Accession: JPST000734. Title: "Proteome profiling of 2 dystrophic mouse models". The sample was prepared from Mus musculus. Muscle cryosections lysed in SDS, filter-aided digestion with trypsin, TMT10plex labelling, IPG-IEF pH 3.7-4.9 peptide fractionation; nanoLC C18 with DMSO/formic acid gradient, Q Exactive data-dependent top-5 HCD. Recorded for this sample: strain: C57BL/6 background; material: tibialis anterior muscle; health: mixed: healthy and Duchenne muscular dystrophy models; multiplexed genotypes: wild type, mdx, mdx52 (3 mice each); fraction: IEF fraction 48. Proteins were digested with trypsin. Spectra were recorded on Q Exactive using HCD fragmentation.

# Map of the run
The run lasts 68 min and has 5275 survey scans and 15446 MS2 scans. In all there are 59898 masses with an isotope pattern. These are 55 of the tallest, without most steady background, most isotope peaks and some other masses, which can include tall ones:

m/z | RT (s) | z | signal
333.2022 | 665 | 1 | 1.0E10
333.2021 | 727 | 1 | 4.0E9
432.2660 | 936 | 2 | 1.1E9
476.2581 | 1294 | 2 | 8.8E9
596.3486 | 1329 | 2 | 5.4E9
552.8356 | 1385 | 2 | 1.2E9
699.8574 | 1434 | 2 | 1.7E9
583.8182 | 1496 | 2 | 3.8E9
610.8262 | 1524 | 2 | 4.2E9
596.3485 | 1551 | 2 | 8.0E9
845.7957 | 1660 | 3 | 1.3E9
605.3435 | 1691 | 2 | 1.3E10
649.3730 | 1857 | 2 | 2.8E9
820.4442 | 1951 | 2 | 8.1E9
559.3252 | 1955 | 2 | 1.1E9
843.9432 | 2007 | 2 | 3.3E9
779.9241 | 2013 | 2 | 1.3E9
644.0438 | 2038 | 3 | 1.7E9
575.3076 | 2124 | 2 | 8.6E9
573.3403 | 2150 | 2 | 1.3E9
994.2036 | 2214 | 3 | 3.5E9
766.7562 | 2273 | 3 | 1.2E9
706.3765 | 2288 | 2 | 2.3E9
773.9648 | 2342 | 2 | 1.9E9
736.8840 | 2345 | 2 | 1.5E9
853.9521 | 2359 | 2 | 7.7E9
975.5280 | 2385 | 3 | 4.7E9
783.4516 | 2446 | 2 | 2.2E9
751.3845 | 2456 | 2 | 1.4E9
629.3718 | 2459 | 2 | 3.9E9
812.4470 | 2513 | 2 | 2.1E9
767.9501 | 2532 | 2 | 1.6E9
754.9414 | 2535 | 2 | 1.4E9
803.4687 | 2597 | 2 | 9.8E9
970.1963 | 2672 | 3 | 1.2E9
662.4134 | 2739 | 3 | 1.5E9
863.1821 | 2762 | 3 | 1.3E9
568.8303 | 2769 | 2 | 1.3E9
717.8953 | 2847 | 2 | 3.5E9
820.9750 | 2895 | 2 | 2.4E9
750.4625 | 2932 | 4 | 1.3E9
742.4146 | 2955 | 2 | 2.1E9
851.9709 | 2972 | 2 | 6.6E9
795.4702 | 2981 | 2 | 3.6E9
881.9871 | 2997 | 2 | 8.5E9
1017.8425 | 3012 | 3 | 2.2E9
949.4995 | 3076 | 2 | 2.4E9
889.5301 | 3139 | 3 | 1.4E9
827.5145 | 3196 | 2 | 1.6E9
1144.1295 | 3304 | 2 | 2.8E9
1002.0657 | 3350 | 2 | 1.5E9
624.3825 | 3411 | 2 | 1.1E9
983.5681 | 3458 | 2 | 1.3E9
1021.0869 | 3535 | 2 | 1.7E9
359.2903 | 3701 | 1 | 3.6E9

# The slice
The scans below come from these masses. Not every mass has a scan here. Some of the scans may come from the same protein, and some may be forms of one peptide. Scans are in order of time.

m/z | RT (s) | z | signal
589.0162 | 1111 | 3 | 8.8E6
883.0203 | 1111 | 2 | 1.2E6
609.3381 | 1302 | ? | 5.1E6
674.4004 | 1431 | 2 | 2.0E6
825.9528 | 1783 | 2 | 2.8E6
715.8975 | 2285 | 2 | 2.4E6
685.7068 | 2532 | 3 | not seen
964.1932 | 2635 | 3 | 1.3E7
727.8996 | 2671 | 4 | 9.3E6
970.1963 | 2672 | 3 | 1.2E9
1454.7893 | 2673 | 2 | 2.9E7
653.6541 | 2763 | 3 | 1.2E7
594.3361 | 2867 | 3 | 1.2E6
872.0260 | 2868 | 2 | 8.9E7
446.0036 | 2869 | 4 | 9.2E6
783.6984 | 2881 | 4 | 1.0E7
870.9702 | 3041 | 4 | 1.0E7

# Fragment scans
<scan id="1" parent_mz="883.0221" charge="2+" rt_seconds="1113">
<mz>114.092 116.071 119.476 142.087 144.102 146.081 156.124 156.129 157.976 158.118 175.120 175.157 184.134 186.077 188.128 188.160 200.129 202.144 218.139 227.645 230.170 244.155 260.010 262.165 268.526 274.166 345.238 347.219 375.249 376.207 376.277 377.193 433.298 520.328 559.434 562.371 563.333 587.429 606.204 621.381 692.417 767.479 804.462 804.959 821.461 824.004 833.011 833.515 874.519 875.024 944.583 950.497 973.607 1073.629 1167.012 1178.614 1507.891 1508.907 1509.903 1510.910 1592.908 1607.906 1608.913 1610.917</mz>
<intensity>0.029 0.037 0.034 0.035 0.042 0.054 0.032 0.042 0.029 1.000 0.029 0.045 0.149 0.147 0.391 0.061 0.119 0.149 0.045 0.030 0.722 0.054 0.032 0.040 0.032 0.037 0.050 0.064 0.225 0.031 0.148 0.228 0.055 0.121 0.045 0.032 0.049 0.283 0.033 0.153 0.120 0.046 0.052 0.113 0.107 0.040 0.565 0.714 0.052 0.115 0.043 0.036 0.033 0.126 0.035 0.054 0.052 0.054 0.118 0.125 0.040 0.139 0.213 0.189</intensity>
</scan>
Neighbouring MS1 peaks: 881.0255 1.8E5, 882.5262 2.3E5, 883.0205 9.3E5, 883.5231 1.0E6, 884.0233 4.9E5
Explained peaks:
230.170  intact tag
376.277  y1
433.298  y2
520.328  y3
559.434  a1
587.429  b1
621.381  y4
692.417  y5
821.461  y6
874.519  p-17^2
944.583  b3
950.497  y7
1073.629  b4
1178.614  y8
Top candidate: (tmt)-K(tmt)K(succ)EEATSGK(tmt) (confidence 90%)
Source protein: Myosin-4 (Myh4, Q5SX39) (or a close relative)

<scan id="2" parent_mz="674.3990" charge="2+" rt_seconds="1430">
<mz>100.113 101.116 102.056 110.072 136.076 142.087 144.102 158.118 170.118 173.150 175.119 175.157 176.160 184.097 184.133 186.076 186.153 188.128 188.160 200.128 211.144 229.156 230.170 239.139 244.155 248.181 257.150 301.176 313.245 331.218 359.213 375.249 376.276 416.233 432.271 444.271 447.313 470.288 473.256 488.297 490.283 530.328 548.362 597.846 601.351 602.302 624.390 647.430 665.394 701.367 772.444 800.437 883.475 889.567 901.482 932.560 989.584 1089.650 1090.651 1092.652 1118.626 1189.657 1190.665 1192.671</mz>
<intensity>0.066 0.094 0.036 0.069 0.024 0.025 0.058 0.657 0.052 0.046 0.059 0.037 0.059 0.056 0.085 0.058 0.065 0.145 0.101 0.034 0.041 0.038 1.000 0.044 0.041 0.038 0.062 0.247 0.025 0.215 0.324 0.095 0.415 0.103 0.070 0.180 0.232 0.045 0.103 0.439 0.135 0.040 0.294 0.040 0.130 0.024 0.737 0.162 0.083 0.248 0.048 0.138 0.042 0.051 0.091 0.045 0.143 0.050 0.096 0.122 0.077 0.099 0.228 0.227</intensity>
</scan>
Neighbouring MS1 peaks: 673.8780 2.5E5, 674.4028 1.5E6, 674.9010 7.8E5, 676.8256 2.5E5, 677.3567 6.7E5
Explained peaks:
102.056  immonium E
230.170  intact tag
331.218  a1
359.213  b1
376.276  y1
416.233  b2
447.313  y2
473.256  b3
548.362  y3
647.430  y4
665.394  p-18^2
701.367  b4
772.444  a5
800.437  b5
883.475  b6-18
901.482  b6
932.560  y6
989.584  y7
Top candidate: (tmt)-EGGK(succ)VTAK(tmt) (confidence 90%)
Source protein: Myosin-4 (Myh4, Q5SX39) (or a close relative)

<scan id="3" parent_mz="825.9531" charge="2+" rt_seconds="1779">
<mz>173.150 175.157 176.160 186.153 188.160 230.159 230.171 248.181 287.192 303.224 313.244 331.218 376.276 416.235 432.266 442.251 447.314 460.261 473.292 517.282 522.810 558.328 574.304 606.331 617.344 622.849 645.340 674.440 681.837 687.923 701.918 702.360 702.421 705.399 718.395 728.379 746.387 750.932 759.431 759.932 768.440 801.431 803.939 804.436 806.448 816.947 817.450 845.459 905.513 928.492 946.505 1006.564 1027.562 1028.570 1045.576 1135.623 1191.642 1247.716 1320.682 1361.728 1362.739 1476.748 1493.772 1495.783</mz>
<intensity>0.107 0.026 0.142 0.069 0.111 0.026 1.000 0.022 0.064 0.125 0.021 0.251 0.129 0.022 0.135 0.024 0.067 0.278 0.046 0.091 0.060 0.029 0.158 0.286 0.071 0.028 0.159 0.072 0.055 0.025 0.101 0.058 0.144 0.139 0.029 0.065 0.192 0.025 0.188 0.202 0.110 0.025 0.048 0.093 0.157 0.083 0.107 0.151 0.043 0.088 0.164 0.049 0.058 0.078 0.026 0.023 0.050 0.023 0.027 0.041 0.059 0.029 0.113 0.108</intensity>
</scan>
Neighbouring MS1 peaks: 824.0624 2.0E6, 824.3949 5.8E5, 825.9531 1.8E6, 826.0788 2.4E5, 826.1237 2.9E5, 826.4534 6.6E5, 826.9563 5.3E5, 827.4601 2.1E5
Explained peaks:
230.171  intact tag
303.224  a1
331.218  b1
432.266  a2
442.251  b2-18
460.261  b2
473.292  internal-K(tmt)D
517.282  b3
574.304  b4
606.331  y3
617.344  a5
645.340  b5
701.918  b10^2
702.421  b10^2 13C
705.399  y4
718.395  a6
728.379  b6-18
746.387  b6
759.431  b11^2
759.932  b11^2 13C
806.448  y5
816.947  p-18^2
817.450  p-18^2 13C
845.459  b7
905.513  y6
928.492  b8-18
946.505  b8
1006.564  y7
1027.562  b9-18
1045.576  b9
1191.642  y10
1320.682  y11
Top candidate: (tmt)-TEGGATVTVK(tmt)DD (confidence 99%)
Source protein: Myosin-4 (Myh4, Q5SX39)

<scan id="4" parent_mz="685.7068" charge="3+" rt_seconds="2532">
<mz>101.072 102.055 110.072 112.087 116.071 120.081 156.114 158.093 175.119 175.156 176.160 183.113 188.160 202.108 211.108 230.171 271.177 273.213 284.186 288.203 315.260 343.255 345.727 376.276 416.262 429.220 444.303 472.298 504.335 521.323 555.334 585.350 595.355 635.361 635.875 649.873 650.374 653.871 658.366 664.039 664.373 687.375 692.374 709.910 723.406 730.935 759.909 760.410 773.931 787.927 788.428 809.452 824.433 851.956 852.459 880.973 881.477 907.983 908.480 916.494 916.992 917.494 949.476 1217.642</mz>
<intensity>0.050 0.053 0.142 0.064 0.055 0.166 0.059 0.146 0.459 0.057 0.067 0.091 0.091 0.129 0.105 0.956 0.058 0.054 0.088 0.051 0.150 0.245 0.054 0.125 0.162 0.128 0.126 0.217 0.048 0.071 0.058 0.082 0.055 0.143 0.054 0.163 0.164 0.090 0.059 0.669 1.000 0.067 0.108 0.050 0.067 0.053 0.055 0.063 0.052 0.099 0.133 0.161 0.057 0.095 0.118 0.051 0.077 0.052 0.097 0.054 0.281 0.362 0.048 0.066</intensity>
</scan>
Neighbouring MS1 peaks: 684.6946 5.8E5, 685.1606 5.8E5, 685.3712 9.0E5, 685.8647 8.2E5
Explained peaks:
101.072  immonium Q
102.055  immonium E
112.087  immonium R-17
120.081  immonium F
158.093  y1-17
175.119  y1
230.171  intact tag
271.177  y2-17
288.203  y2
315.260  a1
343.255  b1
416.262  y3
444.303  a2
472.298  b2
555.334  b3-64
653.871  y8^2
664.039  p-64^3
664.373  p-64^3 13C
692.374  y5
949.476  y7
Top candidate: (tmt)-LEM(ox)EK(tmt)QEFEQLR picked at isotope +1 (confidence 99%)
Source protein: Nexilin (Nexn, Q7TPW1)

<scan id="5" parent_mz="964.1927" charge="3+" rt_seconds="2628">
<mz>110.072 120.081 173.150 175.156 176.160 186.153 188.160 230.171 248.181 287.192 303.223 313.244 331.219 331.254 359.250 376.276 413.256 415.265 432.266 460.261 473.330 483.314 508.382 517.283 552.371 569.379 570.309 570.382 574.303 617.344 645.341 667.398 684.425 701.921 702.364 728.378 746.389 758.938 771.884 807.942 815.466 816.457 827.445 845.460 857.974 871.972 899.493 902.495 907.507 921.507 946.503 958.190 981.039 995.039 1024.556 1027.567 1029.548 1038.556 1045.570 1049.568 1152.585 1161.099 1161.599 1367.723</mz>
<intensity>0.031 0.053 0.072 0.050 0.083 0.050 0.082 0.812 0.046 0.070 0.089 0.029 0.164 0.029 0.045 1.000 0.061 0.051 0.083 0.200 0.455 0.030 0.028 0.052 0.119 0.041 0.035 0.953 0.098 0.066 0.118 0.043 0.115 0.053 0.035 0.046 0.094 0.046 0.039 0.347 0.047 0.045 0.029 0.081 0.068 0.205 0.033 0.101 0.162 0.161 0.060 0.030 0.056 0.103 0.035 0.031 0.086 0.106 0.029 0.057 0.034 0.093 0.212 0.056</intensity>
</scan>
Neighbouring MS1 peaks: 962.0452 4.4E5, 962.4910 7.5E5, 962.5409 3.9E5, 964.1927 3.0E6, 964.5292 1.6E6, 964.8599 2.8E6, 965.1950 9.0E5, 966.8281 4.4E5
Explained peaks:
120.081  immonium F
230.171  intact tag
303.223  a1
331.219  b1
359.250  y1-17
376.276  y1
432.266  a2
460.261  b2
473.330  y2
517.283  b3
552.371  y3-18
570.309  internal-K(tmt)DD(-h2o)
570.382  y3
574.303  b4
617.344  a5
645.341  b5
667.398  y4-17
684.425  y4
701.921  b10^2
728.378  b6-18
746.389  b6
807.942  b12^2
815.466  y5
827.445  b7-18
845.460  b7
871.972  b13^2
902.495  y6
921.507  b14^2
946.503  b8
958.190  p-18^3
995.039  b15^2
1027.567  b9-18
1029.548  b16-18^2
1038.556  b16^2
1045.570  b9
1049.568  y7
1152.585  b18-17^2
1161.099  b18^2
1161.599  b18^2 13C
Top candidate: (tmt)-TEGGATVTVK(tmt)DD(-h2o)QVFSMNPPK(tmt) (confidence 45%); (tmt)-TEGGATVTVK(tmt)D(-h2o)DQVFSMNPPK(tmt) (confidence 45%)
Source protein: Myosin-4 (Myh4, Q5SX39)

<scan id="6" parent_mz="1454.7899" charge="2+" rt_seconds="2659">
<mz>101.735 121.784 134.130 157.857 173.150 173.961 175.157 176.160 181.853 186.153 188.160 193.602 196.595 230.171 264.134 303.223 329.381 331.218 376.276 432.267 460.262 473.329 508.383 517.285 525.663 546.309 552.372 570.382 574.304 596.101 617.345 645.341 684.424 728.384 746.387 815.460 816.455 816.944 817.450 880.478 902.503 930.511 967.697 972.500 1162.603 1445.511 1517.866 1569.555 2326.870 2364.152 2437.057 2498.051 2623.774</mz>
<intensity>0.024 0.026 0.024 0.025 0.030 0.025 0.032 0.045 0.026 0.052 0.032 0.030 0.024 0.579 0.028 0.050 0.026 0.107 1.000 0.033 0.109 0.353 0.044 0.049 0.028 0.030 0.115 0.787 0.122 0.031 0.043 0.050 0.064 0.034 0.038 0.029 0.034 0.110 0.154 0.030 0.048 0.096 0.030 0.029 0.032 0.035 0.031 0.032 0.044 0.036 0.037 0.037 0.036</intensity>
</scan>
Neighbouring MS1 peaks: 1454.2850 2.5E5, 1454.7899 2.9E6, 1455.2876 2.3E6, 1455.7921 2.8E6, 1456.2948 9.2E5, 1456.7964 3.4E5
Against scan 3, this peptide measures about 1257.67 Da heavier. Recurring here: scan 3's b1, b2, b3, b4, b5 and b6.
Explained peaks:
230.171  intact tag
303.223  a1
331.218  b1
376.276  y1
432.267  a2
460.262  b2
473.329  y2
517.285  b3
546.309  a4
552.372  y3-18
570.382  y3
574.304  b4
617.345  a5
645.341  b5
684.424  y4
728.384  b6-18
746.387  b6
815.460  y5
816.944  b12^2
817.450  b12^2 13C
902.503  y6
930.511  b14^2
1517.866  b11
Top candidate: (tmt)-TEGGATVTVK(tmt)DDQVFSMNPPK(tmt) (confidence 99%)
Source protein: Myosin-4 (Myh4, Q5SX39)

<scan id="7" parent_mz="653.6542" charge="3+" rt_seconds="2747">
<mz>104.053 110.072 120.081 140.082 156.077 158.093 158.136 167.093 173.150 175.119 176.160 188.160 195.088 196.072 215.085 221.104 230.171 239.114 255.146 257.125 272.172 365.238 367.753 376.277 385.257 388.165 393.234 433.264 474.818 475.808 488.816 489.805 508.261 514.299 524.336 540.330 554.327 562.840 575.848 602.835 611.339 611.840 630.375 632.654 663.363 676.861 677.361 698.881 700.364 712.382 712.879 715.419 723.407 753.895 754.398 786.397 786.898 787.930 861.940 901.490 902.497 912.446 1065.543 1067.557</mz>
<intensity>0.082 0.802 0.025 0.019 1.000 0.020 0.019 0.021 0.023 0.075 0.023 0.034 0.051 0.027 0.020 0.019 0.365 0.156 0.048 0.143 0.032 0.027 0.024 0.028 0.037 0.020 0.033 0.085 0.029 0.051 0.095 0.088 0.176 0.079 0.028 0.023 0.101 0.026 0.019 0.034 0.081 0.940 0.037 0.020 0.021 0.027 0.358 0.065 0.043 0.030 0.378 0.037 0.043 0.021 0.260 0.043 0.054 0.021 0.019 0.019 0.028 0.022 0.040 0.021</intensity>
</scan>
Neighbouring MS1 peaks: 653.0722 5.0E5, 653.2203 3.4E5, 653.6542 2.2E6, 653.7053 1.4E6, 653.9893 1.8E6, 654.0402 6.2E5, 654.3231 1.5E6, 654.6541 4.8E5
Explained peaks:
104.053  immonium M
110.072  immonium H
156.077  y1
230.171  intact tag
239.114  y2-18
257.125  y2
365.238  a1
388.165  y3
393.234  b1
433.264  b3^2
489.805  b4^2
508.261  b2
554.327  b5^2
602.835  b6-18^2
611.840  b6^2
677.361  b7^2
712.879  b8^2
715.419  internal-DK(tmt)IE
786.397  b9^2
786.898  b9^2 13C
Top candidate: (tmt)-YDK(tmt)IEDMAM(ox)MTH (confidence 95%)
Source protein: Myosin-4 (Myh4, Q5SX39) (or a close relative)

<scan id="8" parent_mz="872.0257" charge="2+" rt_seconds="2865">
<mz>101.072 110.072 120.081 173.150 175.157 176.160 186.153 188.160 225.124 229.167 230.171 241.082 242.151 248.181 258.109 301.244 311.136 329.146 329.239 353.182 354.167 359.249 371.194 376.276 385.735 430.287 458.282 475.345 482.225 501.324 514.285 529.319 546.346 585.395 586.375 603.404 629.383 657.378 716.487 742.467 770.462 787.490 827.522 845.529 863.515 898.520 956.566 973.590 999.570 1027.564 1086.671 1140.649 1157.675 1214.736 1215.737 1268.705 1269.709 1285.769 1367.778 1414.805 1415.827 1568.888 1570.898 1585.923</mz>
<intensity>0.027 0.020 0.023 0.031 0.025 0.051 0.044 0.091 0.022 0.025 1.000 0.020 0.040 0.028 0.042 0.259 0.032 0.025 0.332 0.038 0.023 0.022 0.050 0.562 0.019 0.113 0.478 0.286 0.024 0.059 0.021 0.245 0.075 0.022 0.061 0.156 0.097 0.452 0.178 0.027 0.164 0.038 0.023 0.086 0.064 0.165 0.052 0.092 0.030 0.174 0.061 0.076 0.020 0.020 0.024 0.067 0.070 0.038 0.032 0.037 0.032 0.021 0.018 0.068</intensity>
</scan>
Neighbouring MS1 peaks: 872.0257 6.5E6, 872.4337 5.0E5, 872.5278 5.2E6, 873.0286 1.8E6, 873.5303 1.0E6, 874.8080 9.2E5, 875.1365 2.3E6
Explained peaks:
101.072  immonium Q
230.171  intact tag
242.151  internal-QL
258.109  internal-QE
301.244  a1
311.136  internal-EAQ-18
329.146  internal-EAQ
329.239  b1
353.182  internal-LQE-18
359.249  y1-17
371.194  internal-LQE
376.276  y1
430.287  a2
458.282  b2
475.345  y2
501.324  a3
529.319  b3
585.395  y3-18
586.375  y3-17
603.404  y3
629.383  a4
657.378  b4
716.487  y4
742.467  a5
770.462  b5
827.522  y5-18
845.529  y5
863.515  p-17^2
898.520  b6
956.566  y6-17
973.590  y6
999.570  a7
1027.564  b7
1086.671  y7
1140.649  b8
1214.736  y8
1215.737  y8 13C
1268.705  b9
1269.709  b9 13C
1285.769  y9
1367.778  b10
1414.805  y10
Top candidate: (tmt)-VEAQLQELQVK(tmt) (confidence 99%)
Source protein: Myosin-9 (Myh9, Q8VDD5)

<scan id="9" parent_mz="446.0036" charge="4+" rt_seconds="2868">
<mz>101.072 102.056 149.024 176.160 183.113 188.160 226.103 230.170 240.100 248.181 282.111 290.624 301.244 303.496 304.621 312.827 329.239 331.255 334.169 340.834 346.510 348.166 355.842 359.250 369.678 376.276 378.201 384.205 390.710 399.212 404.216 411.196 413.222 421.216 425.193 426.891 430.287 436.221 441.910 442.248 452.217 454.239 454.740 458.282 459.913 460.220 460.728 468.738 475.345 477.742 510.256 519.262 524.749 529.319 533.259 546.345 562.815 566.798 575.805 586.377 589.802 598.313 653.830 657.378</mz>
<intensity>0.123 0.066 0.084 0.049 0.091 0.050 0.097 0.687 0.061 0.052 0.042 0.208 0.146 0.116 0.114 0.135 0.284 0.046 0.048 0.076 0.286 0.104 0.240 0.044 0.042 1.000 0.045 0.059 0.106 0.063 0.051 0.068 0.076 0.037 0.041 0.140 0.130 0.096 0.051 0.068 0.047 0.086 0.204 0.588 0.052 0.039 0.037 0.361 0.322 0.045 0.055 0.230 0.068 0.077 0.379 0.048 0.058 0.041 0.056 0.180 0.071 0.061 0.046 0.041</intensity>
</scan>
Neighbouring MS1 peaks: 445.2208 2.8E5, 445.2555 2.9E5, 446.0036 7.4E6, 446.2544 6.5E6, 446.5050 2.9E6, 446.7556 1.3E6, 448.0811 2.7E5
Relative to scan 8, the neutral mass is about 37.95 Da heavier. Recurring here: that scan's b1, b2, b3, b4, y1 and y2.
Explained peaks:
101.072  immonium Q
102.056  immonium E
230.170  intact tag
301.244  a1
329.239  b1
359.250  y1-17
376.276  y1
430.287  a2
458.282  b2
475.345  y2
529.319  b3
562.815  y7^2
586.377  y3-17
657.378  b4
Top candidate: (tmt)-VEAQLQELQVK(tmt) with a calcium ion in place of two protons (+37.947 Da); the site is not settled (confidence 90%)
Source protein: Myosin-9 (Myh9, Q8VDD5)

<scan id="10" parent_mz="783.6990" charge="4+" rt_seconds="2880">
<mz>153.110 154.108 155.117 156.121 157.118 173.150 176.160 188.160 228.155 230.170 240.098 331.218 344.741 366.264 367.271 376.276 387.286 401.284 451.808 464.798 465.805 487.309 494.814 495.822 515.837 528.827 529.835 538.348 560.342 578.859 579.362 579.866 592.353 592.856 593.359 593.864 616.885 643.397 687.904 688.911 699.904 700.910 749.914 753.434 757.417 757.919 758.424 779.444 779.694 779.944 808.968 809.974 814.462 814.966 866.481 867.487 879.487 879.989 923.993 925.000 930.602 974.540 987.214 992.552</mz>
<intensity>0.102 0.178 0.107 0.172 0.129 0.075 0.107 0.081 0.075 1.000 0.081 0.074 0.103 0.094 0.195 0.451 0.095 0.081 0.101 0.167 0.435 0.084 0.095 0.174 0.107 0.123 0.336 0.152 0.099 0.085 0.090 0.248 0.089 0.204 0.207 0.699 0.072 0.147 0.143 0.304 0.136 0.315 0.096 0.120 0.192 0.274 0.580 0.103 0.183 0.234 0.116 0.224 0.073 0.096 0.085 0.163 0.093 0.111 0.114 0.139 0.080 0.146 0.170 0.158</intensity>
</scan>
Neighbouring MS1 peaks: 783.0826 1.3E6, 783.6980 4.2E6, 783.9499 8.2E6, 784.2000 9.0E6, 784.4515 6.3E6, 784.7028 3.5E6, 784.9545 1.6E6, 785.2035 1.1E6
Explained peaks:
230.170  intact tag
367.271  y2^2
376.276  y1
487.309  y4-17^2
495.822  y4^2
560.342  y5^2
616.885  y6^2
688.911  y8^2
753.434  y9^2
779.444  p-17^4
779.694  p-17^4 13C
779.944  p-17^4 13C2
809.974  y10^2
867.487  y11^2
925.000  y12^2
974.540  y13^2
Top candidate: (tmt)-VK(tmt)LEQQVDDLEGSLEQEK(tmt)K(tmt) (confidence 70%); INVK(tmt)LEQQTDDLEGSLEQEK(tmt)K(tmt) (confidence 15%)
Source protein: Myosin-7 (Myh7, Q91Z83) (or a close relative), if the peptide is right

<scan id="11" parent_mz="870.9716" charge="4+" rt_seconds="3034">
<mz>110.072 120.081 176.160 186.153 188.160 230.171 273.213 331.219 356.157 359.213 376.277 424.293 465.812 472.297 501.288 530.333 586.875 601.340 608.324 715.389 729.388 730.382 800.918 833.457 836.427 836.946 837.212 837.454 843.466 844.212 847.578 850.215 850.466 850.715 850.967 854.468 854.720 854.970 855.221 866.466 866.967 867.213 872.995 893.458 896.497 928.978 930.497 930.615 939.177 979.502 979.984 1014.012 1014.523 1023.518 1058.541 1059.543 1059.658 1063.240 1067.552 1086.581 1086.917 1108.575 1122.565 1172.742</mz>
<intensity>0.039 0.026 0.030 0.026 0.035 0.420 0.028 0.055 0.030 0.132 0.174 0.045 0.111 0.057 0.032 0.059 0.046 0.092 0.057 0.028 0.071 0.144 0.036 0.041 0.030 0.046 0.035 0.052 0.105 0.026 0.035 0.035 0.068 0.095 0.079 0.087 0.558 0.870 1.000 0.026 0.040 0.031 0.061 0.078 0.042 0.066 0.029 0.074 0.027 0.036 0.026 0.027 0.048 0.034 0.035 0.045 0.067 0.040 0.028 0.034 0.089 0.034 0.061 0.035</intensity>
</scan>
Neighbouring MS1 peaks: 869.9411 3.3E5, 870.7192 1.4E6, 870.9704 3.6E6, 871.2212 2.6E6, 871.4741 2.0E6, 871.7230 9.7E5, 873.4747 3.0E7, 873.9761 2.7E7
Explained peaks:
230.171  intact tag
331.219  a1
359.213  b1
376.277  y1
424.293  y3^2
472.297  b2
601.340  b3
608.324  b8^2
729.388  b10^2
730.382  b4
843.466  b5
847.578  y3
866.466  p-17^4
930.497  b6
1059.543  b7
Top candidate: (tmt)-ELEEISERLEEASGATSAQIEMNK(tmt)K(tmt) picked at isotope +1 (confidence 90%)
Source protein: a variant or close relative of Myosin-4 (Myh4, Q5SX39)

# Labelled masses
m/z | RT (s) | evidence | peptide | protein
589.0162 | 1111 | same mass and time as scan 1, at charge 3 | (tmt)-K(tmt)K(succ)EEATSGK(tmt) | Myh4 (or a close relative)
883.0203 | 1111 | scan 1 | (tmt)-K(tmt)K(succ)EEATSGK(tmt) | Myh4 (or a close relative)
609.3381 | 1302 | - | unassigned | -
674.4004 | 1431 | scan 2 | (tmt)-EGGK(succ)VTAK(tmt) | Myh4 (or a close relative)
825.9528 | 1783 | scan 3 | (tmt)-TEGGATVTVK(tmt)DD | Myh4
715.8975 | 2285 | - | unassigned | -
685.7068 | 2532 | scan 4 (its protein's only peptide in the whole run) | (tmt)-LEM(ox)EK(tmt)QEFEQLR picked at isotope +1 | Nexn (rests on one peptide)
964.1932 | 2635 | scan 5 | (tmt)-TEGGATVTVK(tmt)DD(-h2o)QVFSMNPPK(tmt) (site uncertain) | Myh4
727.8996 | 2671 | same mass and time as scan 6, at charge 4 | (tmt)-TEGGATVTVK(tmt)DDQVFSMNPPK(tmt) | Myh4
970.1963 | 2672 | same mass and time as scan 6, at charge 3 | (tmt)-TEGGATVTVK(tmt)DDQVFSMNPPK(tmt) | Myh4
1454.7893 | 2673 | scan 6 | (tmt)-TEGGATVTVK(tmt)DDQVFSMNPPK(tmt) | Myh4
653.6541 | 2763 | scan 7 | (tmt)-YDK(tmt)IEDMAM(ox)MTH | Myh4 (or a close relative)
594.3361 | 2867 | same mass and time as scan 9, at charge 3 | (tmt)-VEAQLQELQVK(tmt) + a calcium ion in place of two protons (+37.947 Da) (site open) | Myh9
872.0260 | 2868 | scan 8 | (tmt)-VEAQLQELQVK(tmt) | Myh9
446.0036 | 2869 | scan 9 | (tmt)-VEAQLQELQVK(tmt) with a calcium ion in place of two protons (+37.947 Da) (unlocalised) | Myh9
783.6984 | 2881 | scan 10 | (tmt)-VK(tmt)LEQQVDDLEGSLEQEK(tmt)K(tmt) (uncertain) | Myh7 (or a close relative), if the peptide is right
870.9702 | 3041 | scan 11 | (tmt)-ELEEISERLEEASGATSAQIEMNK(tmt)K(tmt) picked at isotope +1 | a variant or close relative of Myh4

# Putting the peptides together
- Scans 1, 2, 3, 5, 6, 7 and 11: 6 peptides of Myosin-4 (Myh4, Q5SX39) or of its close relatives.